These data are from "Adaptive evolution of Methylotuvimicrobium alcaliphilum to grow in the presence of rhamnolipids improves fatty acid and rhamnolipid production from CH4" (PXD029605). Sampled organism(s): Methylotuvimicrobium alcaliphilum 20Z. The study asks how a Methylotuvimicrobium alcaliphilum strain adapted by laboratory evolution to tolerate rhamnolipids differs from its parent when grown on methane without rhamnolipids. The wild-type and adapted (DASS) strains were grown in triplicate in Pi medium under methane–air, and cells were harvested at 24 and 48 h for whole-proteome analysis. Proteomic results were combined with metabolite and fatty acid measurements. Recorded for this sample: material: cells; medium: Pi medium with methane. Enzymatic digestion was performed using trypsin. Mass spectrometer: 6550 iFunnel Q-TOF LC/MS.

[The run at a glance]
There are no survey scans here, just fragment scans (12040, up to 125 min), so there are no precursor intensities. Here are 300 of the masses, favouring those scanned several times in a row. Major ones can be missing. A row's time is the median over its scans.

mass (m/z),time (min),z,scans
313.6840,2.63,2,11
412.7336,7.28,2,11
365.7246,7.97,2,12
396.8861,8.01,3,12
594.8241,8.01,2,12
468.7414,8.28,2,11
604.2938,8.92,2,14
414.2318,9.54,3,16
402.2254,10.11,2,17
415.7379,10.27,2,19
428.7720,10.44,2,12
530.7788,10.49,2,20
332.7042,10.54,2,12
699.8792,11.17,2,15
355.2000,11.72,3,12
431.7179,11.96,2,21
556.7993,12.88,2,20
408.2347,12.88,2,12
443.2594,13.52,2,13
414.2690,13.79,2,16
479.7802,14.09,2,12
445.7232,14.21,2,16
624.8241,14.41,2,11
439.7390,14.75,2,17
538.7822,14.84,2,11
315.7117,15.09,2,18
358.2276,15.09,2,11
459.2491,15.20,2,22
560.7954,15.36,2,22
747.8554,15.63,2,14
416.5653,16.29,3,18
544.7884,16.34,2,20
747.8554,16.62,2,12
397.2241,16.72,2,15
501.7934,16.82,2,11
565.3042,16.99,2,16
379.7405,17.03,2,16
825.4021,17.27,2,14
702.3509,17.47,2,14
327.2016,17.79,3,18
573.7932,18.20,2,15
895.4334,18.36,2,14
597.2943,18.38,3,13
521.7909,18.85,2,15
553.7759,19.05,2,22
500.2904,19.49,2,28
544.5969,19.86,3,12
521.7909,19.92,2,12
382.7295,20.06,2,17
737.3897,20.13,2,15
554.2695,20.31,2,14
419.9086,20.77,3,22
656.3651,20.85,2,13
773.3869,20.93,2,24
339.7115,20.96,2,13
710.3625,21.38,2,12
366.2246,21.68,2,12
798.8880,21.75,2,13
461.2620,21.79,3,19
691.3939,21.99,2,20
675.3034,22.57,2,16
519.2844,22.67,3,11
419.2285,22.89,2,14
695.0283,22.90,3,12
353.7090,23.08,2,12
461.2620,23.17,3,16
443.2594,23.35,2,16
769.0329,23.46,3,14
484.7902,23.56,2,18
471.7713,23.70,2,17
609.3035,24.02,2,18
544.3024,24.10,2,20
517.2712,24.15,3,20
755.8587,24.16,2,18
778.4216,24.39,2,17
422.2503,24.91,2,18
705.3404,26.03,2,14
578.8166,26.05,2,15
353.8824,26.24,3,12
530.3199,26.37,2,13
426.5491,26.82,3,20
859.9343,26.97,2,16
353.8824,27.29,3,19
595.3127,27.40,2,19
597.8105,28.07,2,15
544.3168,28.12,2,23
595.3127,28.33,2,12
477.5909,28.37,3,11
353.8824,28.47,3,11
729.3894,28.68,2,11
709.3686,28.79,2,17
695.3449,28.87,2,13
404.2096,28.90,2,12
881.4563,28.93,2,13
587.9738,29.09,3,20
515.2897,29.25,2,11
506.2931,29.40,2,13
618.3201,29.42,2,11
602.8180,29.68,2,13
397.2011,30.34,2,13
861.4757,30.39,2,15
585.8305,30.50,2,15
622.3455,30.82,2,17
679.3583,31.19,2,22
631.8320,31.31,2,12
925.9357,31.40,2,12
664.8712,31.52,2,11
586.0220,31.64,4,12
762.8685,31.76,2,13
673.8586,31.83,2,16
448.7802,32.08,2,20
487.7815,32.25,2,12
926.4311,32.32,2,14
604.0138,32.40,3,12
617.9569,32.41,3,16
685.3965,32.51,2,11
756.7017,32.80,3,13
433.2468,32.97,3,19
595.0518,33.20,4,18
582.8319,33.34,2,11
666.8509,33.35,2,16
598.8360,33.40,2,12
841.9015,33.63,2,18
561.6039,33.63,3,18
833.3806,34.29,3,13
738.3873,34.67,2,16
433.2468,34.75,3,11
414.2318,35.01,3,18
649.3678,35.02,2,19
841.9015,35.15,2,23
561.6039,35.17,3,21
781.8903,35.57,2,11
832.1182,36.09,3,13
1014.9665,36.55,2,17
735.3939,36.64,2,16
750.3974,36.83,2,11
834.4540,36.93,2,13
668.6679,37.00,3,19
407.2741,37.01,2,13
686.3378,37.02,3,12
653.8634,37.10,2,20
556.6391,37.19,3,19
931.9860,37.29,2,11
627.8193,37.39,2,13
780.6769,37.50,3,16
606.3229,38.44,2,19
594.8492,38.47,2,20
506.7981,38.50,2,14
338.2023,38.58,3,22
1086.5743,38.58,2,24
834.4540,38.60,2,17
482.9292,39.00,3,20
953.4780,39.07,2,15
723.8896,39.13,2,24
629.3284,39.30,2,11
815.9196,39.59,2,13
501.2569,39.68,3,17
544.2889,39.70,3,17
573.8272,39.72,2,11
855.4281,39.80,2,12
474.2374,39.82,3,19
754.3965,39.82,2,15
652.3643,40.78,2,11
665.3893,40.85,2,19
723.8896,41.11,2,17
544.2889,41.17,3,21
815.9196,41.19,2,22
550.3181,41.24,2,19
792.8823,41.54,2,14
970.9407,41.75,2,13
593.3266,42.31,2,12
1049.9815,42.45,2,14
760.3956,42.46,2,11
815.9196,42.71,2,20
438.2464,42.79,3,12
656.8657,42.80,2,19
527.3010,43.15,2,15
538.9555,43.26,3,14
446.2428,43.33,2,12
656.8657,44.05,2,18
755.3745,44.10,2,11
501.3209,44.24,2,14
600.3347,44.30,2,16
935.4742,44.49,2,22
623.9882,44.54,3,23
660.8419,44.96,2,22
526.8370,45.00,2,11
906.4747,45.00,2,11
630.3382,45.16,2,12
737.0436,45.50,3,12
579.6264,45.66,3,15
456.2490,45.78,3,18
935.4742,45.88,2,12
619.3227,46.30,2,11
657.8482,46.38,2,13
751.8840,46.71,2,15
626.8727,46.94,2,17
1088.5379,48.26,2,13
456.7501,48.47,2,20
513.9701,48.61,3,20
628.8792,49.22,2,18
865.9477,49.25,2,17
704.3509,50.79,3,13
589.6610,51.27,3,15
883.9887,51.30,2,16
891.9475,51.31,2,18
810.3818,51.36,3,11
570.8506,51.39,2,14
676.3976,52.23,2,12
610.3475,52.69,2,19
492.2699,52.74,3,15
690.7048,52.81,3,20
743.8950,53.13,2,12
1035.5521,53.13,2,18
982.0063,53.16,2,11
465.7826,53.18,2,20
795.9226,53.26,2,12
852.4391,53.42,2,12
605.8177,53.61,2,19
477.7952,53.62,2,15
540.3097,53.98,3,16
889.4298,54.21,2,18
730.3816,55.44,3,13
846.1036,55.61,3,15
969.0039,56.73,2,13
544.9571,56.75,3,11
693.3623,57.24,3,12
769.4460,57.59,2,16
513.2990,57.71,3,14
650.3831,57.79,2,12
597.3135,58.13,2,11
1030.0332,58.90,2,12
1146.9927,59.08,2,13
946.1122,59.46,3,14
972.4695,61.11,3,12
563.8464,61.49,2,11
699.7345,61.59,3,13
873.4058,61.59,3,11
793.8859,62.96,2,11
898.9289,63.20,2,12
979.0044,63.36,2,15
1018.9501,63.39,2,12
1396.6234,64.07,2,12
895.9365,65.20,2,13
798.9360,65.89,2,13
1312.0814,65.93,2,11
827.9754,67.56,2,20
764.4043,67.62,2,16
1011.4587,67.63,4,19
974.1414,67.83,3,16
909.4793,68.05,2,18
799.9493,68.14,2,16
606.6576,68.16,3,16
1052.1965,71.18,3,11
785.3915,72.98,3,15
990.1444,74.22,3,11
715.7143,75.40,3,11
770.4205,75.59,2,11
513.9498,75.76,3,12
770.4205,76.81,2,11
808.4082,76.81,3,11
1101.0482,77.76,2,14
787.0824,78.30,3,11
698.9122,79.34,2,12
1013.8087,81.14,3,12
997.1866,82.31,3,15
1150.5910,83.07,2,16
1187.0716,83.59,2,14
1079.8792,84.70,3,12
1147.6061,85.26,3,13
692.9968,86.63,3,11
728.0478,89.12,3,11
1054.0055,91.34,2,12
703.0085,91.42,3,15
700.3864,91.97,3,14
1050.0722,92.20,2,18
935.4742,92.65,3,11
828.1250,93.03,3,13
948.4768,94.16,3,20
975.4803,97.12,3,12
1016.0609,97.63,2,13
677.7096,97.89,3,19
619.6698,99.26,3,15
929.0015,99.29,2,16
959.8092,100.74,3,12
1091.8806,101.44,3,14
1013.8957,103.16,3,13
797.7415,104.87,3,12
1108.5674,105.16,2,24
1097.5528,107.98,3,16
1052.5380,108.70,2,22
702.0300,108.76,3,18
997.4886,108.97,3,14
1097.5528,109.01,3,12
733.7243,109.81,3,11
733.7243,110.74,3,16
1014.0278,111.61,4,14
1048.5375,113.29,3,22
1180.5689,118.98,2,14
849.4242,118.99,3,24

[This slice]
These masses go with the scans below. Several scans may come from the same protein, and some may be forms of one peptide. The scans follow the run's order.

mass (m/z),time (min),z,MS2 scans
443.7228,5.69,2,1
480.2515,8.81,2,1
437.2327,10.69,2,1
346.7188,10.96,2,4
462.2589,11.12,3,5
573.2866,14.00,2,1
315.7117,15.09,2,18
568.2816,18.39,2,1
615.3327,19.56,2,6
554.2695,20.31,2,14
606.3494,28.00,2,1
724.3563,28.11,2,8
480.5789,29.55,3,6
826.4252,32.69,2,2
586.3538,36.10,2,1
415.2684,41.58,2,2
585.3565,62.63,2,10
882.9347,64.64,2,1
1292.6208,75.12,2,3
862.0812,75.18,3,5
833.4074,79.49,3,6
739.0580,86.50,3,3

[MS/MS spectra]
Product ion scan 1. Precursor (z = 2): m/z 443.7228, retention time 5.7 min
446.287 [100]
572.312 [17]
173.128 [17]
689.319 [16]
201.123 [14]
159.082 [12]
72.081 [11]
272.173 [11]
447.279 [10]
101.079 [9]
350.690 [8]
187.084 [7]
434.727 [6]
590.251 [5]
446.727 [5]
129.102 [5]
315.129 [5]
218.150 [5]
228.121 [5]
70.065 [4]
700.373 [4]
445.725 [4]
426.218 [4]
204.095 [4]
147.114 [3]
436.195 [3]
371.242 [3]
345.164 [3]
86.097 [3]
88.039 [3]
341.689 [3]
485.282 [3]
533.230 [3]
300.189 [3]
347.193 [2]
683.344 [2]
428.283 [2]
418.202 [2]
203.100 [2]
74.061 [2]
ID: DAQSNVPR, almost certain
Source protein: Cytochrome c family protein (MEALZ_1822, G4T1S6)
Ions assigned: {"70.065": "imm P", "72.081": "imm V", "88.039": "a1", "272.173": "y2", "315.129": "b3", "341.689": "y6-H2O(2+)", "350.690": "y6(2+)", "371.242": "y3", "485.282": "y4", "572.312": "y5", "683.344": "y6-NH3", "700.373": "y6"}

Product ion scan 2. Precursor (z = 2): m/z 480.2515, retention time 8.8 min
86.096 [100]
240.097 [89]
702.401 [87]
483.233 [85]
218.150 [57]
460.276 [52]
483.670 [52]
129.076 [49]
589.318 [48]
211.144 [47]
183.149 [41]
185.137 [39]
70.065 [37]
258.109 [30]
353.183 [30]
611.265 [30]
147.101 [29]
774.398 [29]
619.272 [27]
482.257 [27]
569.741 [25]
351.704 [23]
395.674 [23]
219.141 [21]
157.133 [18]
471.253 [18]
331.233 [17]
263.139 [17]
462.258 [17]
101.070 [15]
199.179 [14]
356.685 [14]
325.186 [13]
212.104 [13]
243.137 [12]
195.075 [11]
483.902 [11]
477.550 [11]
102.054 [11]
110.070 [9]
ID: EQLEEIAK, almost certain
Source protein: Large ribosomal subunit protein uL11 (rplK, G4STN2)
Ions assigned: {"86.096": "imm L/I", "101.070": "imm Q", "102.054": "a1", "218.150": "y2", "240.097": "b2-H2O", "258.109": "b2", "331.233": "y3", "351.704": "y6(2+)", "353.183": "b3-H2O", "460.276": "y4", "471.253": "prec-H2O(2+)", "589.318": "y5", "611.265": "b5-H2O", "702.401": "y6"}

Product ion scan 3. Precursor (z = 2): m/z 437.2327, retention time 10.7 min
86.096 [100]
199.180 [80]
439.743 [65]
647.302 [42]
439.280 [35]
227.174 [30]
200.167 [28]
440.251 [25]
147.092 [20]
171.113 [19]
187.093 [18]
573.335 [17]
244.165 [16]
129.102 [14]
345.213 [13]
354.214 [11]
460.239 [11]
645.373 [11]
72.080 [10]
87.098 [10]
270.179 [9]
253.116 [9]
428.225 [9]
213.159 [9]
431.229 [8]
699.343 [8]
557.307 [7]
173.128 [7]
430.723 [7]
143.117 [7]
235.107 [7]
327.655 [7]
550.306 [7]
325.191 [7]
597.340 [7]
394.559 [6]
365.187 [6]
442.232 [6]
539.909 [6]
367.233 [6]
ID: no confident match

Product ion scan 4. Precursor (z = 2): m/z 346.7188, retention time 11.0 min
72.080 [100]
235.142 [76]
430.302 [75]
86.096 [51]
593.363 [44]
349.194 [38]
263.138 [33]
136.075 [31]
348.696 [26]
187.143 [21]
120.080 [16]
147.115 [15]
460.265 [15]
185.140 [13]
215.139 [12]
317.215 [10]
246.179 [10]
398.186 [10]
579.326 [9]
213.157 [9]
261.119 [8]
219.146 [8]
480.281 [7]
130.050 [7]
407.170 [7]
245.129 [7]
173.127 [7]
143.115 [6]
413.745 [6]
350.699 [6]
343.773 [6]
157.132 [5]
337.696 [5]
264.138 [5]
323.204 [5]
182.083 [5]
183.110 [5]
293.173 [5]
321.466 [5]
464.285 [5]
ID: unknown

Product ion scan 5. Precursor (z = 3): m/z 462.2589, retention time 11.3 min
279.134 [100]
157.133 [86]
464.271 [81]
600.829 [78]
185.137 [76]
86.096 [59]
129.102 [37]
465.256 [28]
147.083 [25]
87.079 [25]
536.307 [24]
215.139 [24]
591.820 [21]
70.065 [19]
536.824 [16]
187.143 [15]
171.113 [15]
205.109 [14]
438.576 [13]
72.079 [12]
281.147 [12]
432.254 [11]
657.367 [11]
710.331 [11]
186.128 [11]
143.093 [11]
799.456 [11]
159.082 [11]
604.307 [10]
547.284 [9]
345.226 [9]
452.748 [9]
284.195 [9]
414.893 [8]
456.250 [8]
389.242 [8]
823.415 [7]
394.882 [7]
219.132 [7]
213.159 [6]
ID: unassigned

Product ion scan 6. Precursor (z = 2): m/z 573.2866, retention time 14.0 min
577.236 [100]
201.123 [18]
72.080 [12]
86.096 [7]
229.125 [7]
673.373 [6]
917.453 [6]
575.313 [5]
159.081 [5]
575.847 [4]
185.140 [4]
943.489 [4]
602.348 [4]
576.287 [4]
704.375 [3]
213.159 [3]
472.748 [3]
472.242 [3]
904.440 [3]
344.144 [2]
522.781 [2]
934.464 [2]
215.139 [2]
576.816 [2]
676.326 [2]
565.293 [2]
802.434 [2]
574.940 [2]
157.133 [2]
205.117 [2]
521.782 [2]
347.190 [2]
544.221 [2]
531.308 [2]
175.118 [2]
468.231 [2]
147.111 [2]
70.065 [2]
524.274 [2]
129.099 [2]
ID: DIDEAAALEAK, almost certain
Source protein: ATP synthase epsilon chain (atpC, G4SWX0)
Ions assigned: {"86.096": "imm L/I", "147.111": "y1", "201.123": "a2", "344.144": "b3", "347.190": "y3", "531.308": "y5", "544.221": "b5", "602.348": "y6", "802.434": "y8", "917.453": "y9"}

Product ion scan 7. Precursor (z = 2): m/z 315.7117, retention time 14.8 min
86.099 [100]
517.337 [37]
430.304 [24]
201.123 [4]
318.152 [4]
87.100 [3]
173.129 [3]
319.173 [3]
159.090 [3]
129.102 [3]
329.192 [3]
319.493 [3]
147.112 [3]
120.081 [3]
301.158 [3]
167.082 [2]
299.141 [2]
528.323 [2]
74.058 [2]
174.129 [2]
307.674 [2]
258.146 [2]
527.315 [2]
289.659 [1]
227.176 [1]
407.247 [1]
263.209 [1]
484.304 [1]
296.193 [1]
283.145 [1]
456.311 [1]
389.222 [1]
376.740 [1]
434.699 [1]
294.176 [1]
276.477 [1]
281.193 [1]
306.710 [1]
ID: no peptide assigned

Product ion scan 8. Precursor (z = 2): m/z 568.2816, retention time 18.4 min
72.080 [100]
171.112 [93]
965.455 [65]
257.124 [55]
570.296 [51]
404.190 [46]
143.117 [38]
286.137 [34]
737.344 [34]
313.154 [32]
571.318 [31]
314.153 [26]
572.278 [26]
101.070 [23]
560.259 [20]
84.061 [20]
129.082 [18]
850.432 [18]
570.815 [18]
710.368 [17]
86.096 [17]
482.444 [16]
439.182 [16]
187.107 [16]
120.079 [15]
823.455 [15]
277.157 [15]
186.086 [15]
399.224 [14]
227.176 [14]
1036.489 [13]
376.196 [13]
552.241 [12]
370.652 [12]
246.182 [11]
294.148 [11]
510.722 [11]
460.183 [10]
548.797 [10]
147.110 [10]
ID: VADLDDNFVK, almost certain
Source protein: Sec translocon accessory complex subunit YajC (MEALZ_0495, G4SZ43)
Ions assigned: {"72.080": "imm V", "86.096": "imm L/I", "120.079": "imm F", "143.117": "a2", "147.110": "y1", "171.112": "b2", "246.182": "y2", "286.137": "b3", "399.224": "b4", "737.344": "y6", "850.432": "y7", "965.455": "y8", "1036.489": "y9"}

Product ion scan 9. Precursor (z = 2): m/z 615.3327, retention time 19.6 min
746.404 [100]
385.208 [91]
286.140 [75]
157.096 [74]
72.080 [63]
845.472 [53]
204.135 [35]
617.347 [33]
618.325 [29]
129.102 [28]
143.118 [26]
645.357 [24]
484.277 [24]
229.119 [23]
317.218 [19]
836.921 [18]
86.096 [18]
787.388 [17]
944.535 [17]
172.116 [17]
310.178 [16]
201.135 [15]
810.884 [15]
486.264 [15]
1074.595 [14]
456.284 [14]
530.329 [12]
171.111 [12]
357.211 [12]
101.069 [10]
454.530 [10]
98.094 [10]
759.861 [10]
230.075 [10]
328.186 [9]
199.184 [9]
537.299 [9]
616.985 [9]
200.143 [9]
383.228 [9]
ID: GVEVVTN[+0.9840]GGVLGK, highly likely
Source protein: Sec translocon accessory complex subunit YajC (MEALZ_0495, G4SZ43)
Ions assigned: {"72.080": "imm V", "86.096": "imm L/I", "129.102": "a2", "143.118": "internal LG-CO", "157.096": "b2", "171.111": "internal LG", "204.135": "y2", "229.119": "internal VE", "230.075": "internal N[+0.9840]GG", "286.140": "b3", "310.178": "internal VEV-H2O", "317.218": "y3", "328.186": "internal VEV", "357.211": "a4", "385.208": "b4", "456.284": "y5-NH3", "484.277": "b5", "530.329": "y6", "537.299": "y11(2+)", "645.357": "y7", "746.404": "y8", "845.472": "y9", "944.535": "y10"}

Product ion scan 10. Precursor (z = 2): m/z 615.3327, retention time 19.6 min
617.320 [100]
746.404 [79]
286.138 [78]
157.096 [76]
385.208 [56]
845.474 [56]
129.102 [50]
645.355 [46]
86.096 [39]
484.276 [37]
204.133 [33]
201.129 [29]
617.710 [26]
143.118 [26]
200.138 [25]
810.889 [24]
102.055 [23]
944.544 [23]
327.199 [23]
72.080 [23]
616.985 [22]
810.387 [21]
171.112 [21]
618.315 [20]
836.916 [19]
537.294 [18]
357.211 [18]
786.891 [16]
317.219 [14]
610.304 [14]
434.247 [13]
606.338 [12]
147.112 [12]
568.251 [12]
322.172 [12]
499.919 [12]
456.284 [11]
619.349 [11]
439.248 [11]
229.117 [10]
The same precursor as scan 9 and at about the same time. Recurring here: that scan's b5, y2, y3, y7, y8, y9, y10 and y11(2+).
ID: GVEVVTN[+0.9840]GGVLGK, more likely than not
Source protein: Sec translocon accessory complex subunit YajC (MEALZ_0495, G4SZ43), if the peptide is right
Ions assigned: {"72.080": "imm V", "86.096": "imm L/I", "102.055": "imm E", "129.102": "a2", "143.118": "internal LG-CO", "147.112": "y1", "157.096": "b2", "171.112": "internal LG", "204.133": "y2", "229.117": "internal VE", "286.138": "b3", "317.219": "y3", "327.199": "internal GGVL", "357.211": "a4", "385.208": "b4", "456.284": "y5-NH3", "484.276": "b5", "537.294": "y11(2+)", "606.338": "prec-H2O(2+)", "645.355": "y7", "746.404": "y8", "845.474": "y9", "944.544": "y10"}

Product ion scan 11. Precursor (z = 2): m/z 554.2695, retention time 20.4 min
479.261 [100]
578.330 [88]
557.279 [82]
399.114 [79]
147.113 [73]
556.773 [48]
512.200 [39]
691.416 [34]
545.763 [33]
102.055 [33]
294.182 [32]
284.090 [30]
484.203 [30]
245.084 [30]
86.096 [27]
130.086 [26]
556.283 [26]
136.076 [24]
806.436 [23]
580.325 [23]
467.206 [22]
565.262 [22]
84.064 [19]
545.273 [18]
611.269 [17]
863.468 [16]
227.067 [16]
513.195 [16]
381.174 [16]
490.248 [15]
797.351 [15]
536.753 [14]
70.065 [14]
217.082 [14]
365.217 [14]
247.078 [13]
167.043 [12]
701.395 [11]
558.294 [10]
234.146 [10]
ID: unidentified

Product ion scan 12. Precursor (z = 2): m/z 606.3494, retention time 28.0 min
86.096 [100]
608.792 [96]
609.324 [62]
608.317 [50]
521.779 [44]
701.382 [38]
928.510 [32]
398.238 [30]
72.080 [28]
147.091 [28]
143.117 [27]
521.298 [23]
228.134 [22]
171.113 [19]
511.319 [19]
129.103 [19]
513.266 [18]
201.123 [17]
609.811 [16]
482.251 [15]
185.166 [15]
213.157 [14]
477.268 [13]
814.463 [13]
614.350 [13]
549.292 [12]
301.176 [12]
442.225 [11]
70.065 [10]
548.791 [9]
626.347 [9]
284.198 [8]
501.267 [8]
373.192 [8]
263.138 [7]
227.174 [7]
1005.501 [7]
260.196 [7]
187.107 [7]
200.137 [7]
ID: AVINISPEQIK, almost certain
Source protein: NADH-quinone oxidoreductase subunit F (fdh1B, G4T2C9)
Ions assigned: {"70.065": "imm P", "72.080": "imm V", "86.096": "imm L/I", "129.103": "y1-H2O", "143.117": "a2", "171.113": "b2", "185.166": "internal VI-CO", "200.137": "internal IN-CO", "201.123": "internal IS", "213.157": "internal VI", "228.134": "internal IN", "260.196": "y2", "284.198": "b3", "398.238": "b4", "511.319": "b5", "521.298": "y9(2+)", "614.350": "y5", "701.382": "y6", "814.463": "y7", "928.510": "y8"}

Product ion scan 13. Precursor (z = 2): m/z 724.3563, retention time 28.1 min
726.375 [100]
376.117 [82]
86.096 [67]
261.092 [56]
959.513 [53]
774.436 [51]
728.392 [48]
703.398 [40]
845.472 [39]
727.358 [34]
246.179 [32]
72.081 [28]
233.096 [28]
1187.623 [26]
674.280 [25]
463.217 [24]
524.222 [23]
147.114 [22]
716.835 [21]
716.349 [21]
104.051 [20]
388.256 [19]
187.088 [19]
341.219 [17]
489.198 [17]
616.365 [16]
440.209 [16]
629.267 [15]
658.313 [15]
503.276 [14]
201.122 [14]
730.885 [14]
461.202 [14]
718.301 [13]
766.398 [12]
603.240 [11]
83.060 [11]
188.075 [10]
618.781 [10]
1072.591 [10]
ID: MEDLNAASLDAAVK, almost certain
Source protein: Large ribosomal subunit protein uL11 (rplK, G4STN2)
Ions assigned: {"72.081": "imm V", "86.096": "imm L/I", "104.051": "imm M", "147.114": "y1", "201.122": "internal SL", "233.096": "a2", "246.179": "y2", "261.092": "b2", "376.117": "b3", "388.256": "y4", "489.198": "b4", "503.276": "y5", "603.240": "b5", "616.365": "y6", "674.280": "b6", "703.398": "y7", "774.436": "y8", "845.472": "y9", "959.513": "y10", "1072.591": "y11", "1187.623": "y12"}

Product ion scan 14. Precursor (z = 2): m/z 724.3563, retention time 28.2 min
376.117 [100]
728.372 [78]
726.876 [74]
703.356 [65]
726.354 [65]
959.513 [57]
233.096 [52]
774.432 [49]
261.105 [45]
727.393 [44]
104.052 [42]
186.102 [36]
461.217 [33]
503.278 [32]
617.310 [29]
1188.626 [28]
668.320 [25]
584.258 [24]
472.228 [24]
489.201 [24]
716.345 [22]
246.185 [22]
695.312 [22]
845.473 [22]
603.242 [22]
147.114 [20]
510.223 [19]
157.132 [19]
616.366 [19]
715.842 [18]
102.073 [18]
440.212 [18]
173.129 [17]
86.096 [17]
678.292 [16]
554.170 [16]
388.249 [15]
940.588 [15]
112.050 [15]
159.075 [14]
The same precursor as scan 13 and at about the same time. The peaks in common include that scan's b5, y1, y2, y5, y6, y8, y9 and y10.
ID: MEDLNAASLDAAVK, almost certain
Source protein: Large ribosomal subunit protein uL11 (rplK, G4STN2)
Ions assigned: {"86.096": "imm L/I", "104.052": "imm M", "147.114": "y1", "233.096": "a2", "246.185": "y2", "376.117": "b3", "489.201": "b4", "503.278": "y5", "603.242": "b5", "616.366": "y6", "715.842": "prec-NH3(2+)", "716.345": "prec-NH3(2+) 13C", "774.432": "y8", "845.473": "y9", "959.513": "y10"}

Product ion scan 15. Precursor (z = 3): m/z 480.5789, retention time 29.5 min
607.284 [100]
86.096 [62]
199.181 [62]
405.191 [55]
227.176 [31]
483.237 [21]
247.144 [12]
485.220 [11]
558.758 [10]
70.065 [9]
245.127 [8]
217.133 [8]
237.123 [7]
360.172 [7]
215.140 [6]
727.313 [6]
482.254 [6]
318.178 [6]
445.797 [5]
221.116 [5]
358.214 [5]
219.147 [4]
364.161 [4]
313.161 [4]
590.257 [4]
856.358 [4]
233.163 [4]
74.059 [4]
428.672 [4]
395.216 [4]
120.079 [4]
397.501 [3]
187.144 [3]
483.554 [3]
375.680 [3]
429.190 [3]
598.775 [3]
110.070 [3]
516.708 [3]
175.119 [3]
ID: no reliable match

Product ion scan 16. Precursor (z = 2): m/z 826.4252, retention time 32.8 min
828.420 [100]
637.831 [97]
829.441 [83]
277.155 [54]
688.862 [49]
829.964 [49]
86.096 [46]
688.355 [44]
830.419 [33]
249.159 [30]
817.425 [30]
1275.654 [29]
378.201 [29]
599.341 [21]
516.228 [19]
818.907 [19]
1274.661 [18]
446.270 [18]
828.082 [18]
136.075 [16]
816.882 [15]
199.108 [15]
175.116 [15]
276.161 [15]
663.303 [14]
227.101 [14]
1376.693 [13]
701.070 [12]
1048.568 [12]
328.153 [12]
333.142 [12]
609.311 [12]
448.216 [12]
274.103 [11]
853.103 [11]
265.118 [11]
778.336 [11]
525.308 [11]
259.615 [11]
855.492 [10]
ID: IYTPETTSALEGITR, highly likely
Source protein: Branched-chain-amino-acid aminotransferase (ilvE, G4SY39)
Ions assigned: {"86.096": "imm L/I", "136.075": "imm Y", "175.116": "y1", "199.108": "internal TP", "227.101": "internal PE", "249.159": "a2", "265.118": "internal YT", "276.161": "y2", "277.155": "b2", "378.201": "b3", "446.270": "y4", "516.228": "internal PETTS", "637.831": "y12(2+)", "688.355": "y13(2+)", "688.862": "y13(2+) 13C", "817.425": "prec-H2O(2+)", "829.441": "y8-NH3", "1048.568": "y10", "1274.661": "y12", "1376.693": "b13"}

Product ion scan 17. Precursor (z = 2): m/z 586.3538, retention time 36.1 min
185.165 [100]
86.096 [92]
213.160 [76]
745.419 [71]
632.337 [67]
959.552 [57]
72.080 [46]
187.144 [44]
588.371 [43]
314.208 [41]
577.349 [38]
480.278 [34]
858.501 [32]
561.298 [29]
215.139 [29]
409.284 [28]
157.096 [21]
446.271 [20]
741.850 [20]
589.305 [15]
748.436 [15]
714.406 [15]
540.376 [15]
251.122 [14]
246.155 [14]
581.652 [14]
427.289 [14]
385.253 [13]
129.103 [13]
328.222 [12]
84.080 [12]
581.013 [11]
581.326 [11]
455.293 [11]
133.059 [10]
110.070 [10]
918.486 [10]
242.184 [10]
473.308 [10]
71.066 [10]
ID: LVTILADSAIR, almost certain
Source protein: ATP synthase epsilon chain (atpC, G4SWX0)
Ions assigned: {"72.080": "imm V", "86.096": "imm L/I", "185.165": "a2", "187.144": "internal TI-CO", "213.160": "b2", "215.139": "internal TI", "314.208": "b3", "328.222": "internal TIL", "409.284": "b4-H2O", "427.289": "b4", "446.271": "y4", "480.278": "y9(2+)", "540.376": "b5", "561.298": "y5", "577.349": "prec-H2O(2+)", "632.337": "y6", "745.419": "y7", "858.501": "y8", "959.552": "y9"}

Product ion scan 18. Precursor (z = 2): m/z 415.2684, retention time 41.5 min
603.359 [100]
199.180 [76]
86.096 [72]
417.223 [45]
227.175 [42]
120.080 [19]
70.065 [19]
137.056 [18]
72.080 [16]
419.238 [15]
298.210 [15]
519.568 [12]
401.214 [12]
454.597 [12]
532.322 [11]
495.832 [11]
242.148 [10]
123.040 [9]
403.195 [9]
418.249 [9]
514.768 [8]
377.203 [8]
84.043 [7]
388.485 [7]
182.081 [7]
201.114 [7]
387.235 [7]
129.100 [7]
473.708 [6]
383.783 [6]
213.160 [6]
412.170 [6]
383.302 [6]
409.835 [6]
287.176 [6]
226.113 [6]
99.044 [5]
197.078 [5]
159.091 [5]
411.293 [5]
ID: LIALPFR, highly likely
Source protein: Squalene cyclase C-terminal domain-containing protein (MEALZ_2702, G4SYT0)
Ions assigned: {"70.065": "imm P", "86.096": "imm L/I", "120.080": "imm F", "199.180": "a2", "227.175": "b2", "298.210": "b3", "383.302": "a4", "411.293": "b4", "419.238": "y3", "532.322": "y4", "603.359": "y5"}

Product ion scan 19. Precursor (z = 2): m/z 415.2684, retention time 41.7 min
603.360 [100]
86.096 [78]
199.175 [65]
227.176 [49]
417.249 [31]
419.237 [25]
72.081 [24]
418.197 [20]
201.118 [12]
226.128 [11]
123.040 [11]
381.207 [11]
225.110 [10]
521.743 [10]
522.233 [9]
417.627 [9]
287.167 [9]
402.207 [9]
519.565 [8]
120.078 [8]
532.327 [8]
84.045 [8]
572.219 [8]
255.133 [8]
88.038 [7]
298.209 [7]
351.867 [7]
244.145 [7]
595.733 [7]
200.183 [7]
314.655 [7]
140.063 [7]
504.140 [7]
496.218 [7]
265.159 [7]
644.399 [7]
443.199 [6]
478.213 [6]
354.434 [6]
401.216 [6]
The same precursor as scan 18 and at about the same time. Recurring here: that scan's b2, b3, y3, y4 and y5.
ID: LIALPFR, highly likely
Source protein: Squalene cyclase C-terminal domain-containing protein (MEALZ_2702, G4SYT0)
Ions assigned: {"86.096": "imm L/I", "120.078": "imm F", "227.176": "b2", "298.209": "b3", "402.207": "y3-NH3", "419.237": "y3", "532.327": "y4", "603.360": "y5"}

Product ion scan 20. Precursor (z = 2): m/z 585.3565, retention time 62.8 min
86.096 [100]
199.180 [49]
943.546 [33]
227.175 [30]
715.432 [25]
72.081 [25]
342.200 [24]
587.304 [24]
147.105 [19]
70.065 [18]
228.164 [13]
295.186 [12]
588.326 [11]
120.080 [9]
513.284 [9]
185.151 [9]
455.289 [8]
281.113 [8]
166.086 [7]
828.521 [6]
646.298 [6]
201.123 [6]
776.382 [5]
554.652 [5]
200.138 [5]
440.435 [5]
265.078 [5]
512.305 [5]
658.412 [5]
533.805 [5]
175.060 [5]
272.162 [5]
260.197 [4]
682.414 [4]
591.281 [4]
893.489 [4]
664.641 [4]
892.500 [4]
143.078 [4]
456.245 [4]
ID: LLDLGGIIDIK, almost certain
Source protein: CRISPR-associated protein Csd2 (MEALZ_1349, G4SWC3)
Ions assigned: {"86.096": "imm L/I", "199.180": "a2", "227.175": "b2", "260.197": "y2", "342.200": "b3", "455.289": "b4", "512.305": "b5", "658.412": "y6", "682.414": "b7", "715.432": "y7", "828.521": "y8", "943.546": "y9"}

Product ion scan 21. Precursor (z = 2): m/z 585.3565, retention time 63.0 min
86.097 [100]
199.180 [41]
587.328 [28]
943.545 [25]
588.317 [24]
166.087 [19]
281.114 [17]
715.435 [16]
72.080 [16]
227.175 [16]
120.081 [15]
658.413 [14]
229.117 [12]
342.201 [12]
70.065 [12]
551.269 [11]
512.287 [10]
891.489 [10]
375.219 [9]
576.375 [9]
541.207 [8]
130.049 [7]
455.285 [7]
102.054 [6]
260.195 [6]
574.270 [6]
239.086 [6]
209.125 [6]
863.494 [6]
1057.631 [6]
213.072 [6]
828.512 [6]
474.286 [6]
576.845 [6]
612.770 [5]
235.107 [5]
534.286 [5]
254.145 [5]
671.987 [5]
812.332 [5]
The same precursor as scan 20 and at about the same time. Shared peaks include scan 20's b2, b3, b4, y2, y6, y7, y8 and y9.
ID: LLDLGGIIDIK, almost certain
Source protein: CRISPR-associated protein Csd2 (MEALZ_1349, G4SWC3)
Ions assigned: {"86.097": "imm L/I", "199.180": "a2", "227.175": "b2", "229.117": "internal LD", "260.195": "y2", "342.201": "b3", "375.219": "y3", "455.285": "b4", "576.845": "prec-NH3(2+)", "658.413": "y6", "715.435": "y7", "828.512": "y8", "943.545": "y9"}

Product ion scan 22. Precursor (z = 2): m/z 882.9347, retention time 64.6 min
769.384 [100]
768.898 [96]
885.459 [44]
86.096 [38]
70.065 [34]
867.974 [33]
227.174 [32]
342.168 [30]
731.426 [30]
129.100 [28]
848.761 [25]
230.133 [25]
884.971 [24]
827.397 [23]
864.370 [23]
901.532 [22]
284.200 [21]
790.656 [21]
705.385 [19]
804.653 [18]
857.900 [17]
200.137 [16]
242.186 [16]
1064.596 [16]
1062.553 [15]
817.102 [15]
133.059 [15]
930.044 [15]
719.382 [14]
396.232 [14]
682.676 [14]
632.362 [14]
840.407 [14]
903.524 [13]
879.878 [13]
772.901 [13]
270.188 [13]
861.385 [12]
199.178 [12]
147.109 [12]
ID: IDPEDMYGLVSDVALK, highly likely
Source protein: CRISPR-associated protein Csd2 (MEALZ_1349, G4SWC3)
Ions assigned: {"70.065": "imm P", "86.096": "imm L/I", "242.186": "y2-H2O", "632.362": "y6", "731.426": "y7", "901.532": "y9", "1064.596": "y10"}

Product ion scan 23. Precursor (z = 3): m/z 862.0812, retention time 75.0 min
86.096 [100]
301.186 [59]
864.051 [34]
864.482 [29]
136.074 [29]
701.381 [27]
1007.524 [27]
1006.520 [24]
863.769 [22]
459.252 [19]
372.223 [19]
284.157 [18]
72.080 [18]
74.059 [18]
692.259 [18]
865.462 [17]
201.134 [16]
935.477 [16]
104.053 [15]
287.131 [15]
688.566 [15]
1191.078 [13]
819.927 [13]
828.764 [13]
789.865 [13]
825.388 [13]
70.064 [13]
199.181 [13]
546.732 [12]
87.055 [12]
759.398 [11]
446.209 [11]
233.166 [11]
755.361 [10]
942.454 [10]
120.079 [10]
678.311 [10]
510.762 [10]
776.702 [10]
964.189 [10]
ID: ANTYDLSDQTIENIAAYIESAPGK, highly likely
Source protein: Cytochrome c family protein (MEALZ_1822, G4T1S6)
Ions assigned: {"70.064": "imm P", "74.059": "y1(2+)", "86.096": "imm L/I", "87.055": "imm N", "136.074": "imm Y", "284.157": "y3-NH3", "287.131": "b3", "301.186": "y3", "372.223": "y4", "459.252": "y5", "678.311": "b6", "701.381": "y7", "935.477": "y9", "1006.520": "y10", "1007.524": "y10 13C", "1191.078": "y22-H2O(2+)"}

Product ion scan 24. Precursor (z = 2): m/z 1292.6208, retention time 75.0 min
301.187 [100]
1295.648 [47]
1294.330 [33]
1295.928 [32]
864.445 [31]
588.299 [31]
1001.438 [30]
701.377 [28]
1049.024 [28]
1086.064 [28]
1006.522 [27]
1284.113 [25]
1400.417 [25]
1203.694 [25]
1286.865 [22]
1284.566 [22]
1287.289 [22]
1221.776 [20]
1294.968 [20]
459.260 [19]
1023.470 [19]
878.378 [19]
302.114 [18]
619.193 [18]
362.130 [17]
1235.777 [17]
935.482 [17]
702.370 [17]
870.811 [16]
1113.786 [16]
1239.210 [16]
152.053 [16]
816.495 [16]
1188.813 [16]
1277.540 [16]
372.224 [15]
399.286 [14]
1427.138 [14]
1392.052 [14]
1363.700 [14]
The same neutral mass as scan 23, at another charge and at about the same time. Shared peaks include scan 23's y3, y4, y5, y7, y9 and y10.
ID: ANTYDLSDQTIENIAAYIESAPGK, highly likely
Source protein: Cytochrome c family protein (MEALZ_1822, G4T1S6)
Ions assigned: {"301.187": "y3", "372.224": "y4", "459.260": "y5", "588.299": "y6", "701.377": "y7", "864.445": "y8", "935.482": "y9", "1006.522": "y10", "1284.113": "prec-NH3(2+)"}

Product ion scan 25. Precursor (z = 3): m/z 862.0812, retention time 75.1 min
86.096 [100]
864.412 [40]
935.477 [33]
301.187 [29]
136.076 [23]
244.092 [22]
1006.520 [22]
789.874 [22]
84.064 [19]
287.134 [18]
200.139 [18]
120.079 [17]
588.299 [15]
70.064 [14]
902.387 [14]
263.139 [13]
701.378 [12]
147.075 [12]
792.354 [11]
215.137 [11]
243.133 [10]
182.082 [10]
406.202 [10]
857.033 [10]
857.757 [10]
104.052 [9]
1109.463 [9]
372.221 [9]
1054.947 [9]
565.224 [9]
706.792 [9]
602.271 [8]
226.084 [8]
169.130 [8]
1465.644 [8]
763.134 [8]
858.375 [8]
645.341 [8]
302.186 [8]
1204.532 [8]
Same precursor as scan 23 and at about the same time. The peaks in common include scan 23's b3, y3, y4, y7, y9 and y10.
ID: ANTYDLSDQTIENIAAYIESAPGK, highly likely
Source protein: Cytochrome c family protein (MEALZ_1822, G4T1S6)
Ions assigned: {"70.064": "imm P", "86.096": "imm L/I", "136.076": "imm Y", "215.137": "internal TI", "243.133": "internal IE", "244.092": "internal DQ", "287.134": "b3", "301.187": "y3", "372.221": "y4", "565.224": "b5", "588.299": "y6", "701.378": "y7", "935.477": "y9", "1006.520": "y10", "1109.463": "b10", "1204.532": "b11-H2O", "1465.644": "b13"}

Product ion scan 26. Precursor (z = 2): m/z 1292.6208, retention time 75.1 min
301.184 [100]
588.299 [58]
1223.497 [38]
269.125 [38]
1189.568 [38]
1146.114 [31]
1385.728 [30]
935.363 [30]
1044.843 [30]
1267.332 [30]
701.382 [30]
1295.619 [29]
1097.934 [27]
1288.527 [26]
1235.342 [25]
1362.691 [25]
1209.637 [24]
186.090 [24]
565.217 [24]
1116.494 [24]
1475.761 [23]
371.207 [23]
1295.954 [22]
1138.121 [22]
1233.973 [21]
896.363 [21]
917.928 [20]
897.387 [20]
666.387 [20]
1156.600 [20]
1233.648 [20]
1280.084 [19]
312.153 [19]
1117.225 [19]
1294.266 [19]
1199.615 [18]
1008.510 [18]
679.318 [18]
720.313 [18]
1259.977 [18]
The same precursor as scan 24 and at about the same time. Shared peaks include scan 24's y3, y6 and y7.
ID: ANTYDLSDQTIENIAAYIESAPGK, highly likely
Source protein: Cytochrome c family protein (MEALZ_1822, G4T1S6)
Ions assigned: {"186.090": "b2", "269.125": "b3-H2O", "301.184": "y3", "565.217": "b5", "588.299": "y6", "701.382": "y7", "1233.648": "y12", "1362.691": "y13", "1475.761": "y14"}

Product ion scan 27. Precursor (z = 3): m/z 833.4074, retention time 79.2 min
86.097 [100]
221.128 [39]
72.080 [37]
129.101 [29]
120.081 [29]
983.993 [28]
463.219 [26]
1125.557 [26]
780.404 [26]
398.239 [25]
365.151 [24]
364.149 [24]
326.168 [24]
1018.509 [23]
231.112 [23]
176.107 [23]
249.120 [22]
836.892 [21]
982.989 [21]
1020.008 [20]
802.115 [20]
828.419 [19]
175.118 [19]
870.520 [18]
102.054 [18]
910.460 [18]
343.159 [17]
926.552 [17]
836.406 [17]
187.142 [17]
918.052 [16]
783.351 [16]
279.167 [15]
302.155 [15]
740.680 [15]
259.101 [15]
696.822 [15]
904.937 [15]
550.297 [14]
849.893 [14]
ID: FTDVAGVEEAKEDVVEMVDFLR, highly likely
Source protein: ATP-dependent zinc metalloprotease FtsH (ftsH, G4T1B2)
Ions assigned: {"72.080": "imm V", "86.097": "imm L/I", "102.054": "imm E", "120.081": "imm F", "175.118": "y1", "221.128": "a2", "231.112": "b2-H2O", "249.120": "b2", "343.159": "internal DVAG", "364.149": "b3", "463.219": "b4", "550.297": "y4", "780.404": "y6", "904.937": "y15(2+)", "982.989": "y17(2+)", "1018.509": "y18(2+)", "1125.557": "y20(2+)"}

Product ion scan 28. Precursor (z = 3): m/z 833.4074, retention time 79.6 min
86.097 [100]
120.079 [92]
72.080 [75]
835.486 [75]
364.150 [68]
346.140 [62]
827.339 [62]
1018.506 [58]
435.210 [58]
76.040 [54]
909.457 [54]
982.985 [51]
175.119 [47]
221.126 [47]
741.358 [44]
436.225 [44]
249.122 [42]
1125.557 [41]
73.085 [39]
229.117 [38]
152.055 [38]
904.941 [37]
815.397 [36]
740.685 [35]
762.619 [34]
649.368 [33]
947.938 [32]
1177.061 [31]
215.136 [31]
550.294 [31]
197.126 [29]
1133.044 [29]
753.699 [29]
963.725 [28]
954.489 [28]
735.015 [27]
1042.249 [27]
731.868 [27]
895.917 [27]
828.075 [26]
Same precursor as scan 27 and at about the same time. Shared peaks include scan 27's b2, b3, y1, y4, y15(2+), y17(2+), y18(2+) and y20(2+).
ID: FTDVAGVEEAKEDVVEMVDFLR, highly likely
Source protein: ATP-dependent zinc metalloprotease FtsH (ftsH, G4T1B2)
Ions assigned: {"72.080": "imm V", "86.097": "imm L/I", "120.079": "imm F", "175.119": "y1", "221.126": "a2", "229.117": "internal VE", "249.122": "b2", "346.140": "b3-H2O", "364.150": "b3", "550.294": "y4", "649.368": "y5", "731.868": "y12-NH3(2+)", "904.941": "y15(2+)", "909.457": "y7", "982.985": "y17(2+)", "1018.506": "y18(2+)", "1125.557": "y20(2+)"}

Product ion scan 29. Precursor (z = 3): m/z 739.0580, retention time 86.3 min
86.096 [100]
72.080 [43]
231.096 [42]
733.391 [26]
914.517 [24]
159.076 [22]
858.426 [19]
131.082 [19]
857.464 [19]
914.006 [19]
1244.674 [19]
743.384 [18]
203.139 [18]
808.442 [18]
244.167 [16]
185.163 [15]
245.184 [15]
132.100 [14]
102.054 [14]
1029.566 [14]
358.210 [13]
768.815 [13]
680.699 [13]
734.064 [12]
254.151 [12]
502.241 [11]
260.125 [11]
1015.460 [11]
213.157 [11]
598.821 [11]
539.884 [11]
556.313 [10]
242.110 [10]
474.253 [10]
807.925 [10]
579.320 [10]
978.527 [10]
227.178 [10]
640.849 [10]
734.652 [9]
ID: SATEIVEQLSTAIEEELKPK, highly likely
Source protein: Dihydroxyacetone kinase (dhaK, G4T0K7)
Ions assigned: {"72.080": "imm V", "86.096": "imm L/I", "102.054": "imm E", "131.082": "a2", "159.076": "b2", "185.163": "internal IV-CO", "213.157": "internal IV", "231.096": "internal TE", "242.110": "b3-H2O", "244.167": "y2", "260.125": "b3", "474.253": "a5", "502.241": "b5", "579.320": "y10(2+)", "733.391": "prec-NH3(3+)", "807.925": "y14(2+)", "857.464": "y15(2+)", "858.426": "b8", "914.006": "y16(2+)", "978.527": "y17(2+)", "1244.674": "y11"}

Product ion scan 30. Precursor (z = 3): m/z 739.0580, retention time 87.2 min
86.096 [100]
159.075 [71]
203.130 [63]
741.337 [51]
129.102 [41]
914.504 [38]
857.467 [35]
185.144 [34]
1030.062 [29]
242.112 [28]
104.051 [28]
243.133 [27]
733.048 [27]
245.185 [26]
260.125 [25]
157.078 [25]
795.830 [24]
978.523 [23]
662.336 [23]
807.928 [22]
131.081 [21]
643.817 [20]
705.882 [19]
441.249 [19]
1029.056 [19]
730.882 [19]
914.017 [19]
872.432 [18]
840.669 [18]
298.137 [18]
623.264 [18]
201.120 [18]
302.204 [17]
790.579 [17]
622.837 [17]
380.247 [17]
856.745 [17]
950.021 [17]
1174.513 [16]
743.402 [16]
Same precursor as scan 29. Shared peaks include scan 29's b2, b3, y14(2+), y15(2+), y16(2+) and y17(2+).
ID: SATEIVEQLSTAIEEELKPK, highly likely
Source protein: Dihydroxyacetone kinase (dhaK, G4T0K7)
Ions assigned: {"86.096": "imm L/I", "129.102": "y1-H2O", "131.081": "a2", "159.075": "b2", "242.112": "b3-H2O", "260.125": "b3", "622.837": "y11(2+)", "733.048": "prec-H2O(3+)", "743.402": "y13(2+)", "807.928": "y14(2+)", "857.467": "y15(2+)", "914.017": "y16(2+)", "978.523": "y17(2+)", "1029.056": "y18(2+)"}

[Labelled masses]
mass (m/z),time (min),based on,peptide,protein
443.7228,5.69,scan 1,DAQSNVPR,Cytochrome c family protein (G4T1S6)
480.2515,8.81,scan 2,EQLEEIAK,rplK
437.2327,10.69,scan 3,no label,-
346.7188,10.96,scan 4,no label,-
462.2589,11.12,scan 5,no label,-
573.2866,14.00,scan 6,DIDEAAALEAK,atpC
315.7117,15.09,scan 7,no label,-
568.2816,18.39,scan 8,VADLDDNFVK,Sec translocon accessory complex subunit YajC (G4SZ43)
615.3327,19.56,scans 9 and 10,GVEVVTN[+0.9840]GGVLGK,Sec translocon accessory complex subunit YajC (G4SZ43)
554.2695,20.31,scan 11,no label,-
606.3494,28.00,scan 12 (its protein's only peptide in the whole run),AVINISPEQIK,fdh1B (rests on one peptide)
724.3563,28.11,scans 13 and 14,MEDLNAASLDAAVK,rplK
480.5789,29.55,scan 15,no label,-
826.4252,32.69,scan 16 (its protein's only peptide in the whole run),IYTPETTSALEGITR,ilvE (rests on one peptide)
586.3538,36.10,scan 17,LVTILADSAIR,atpC
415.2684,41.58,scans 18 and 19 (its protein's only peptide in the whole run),LIALPFR,Squalene cyclase C-terminal domain-containing protein (G4SYT0) (rests on one peptide)
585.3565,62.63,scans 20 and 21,LLDLGGIIDIK,CRISPR-associated protein Csd2 (G4SWC3)
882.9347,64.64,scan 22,IDPEDMYGLVSDVALK,CRISPR-associated protein Csd2 (G4SWC3)
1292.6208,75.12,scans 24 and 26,ANTYDLSDQTIENIAAYIESAPGK,Cytochrome c family protein (G4T1S6)
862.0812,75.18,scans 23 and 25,ANTYDLSDQTIENIAAYIESAPGK,Cytochrome c family protein (G4T1S6)
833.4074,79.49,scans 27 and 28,FTDVAGVEEAKEDVVEMVDFLR,ftsH
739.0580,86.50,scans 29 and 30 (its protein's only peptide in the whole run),SATEIVEQLSTAIEEELKPK,dhaK (rests on one peptide)

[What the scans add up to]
- Scans 1, 23, 24, 25 and 26: 2 peptides of Cytochrome c family protein (MEALZ_1822, G4T1S6). These scans cover residues 85-108 and 137-144 of its 199 residues.
- Scans 2, 13 and 14: 2 peptides of Large ribosomal subunit protein uL11 (rplK, G4STN2). These scans cover residues 104-111 and 114-127 of its 143 residues.
- Scans 6 and 17: 2 peptides of ATP synthase epsilon chain (atpC, G4SWX0). These scans cover residues 74-84 and 87-97 of its 138 residues.
- Scans 8 and 9: 2 peptides of Sec translocon accessory complex subunit YajC (MEALZ_0495, G4SZ43). These scans cover residues 59-81 of its 115 residues. Scan 10 may belong here too.
- Scans 20, 21 and 22: 2 peptides of CRISPR-associated protein Csd2 (MEALZ_1349, G4SWC3). These scans cover residues 32-47 and 273-283 of its 315 residues.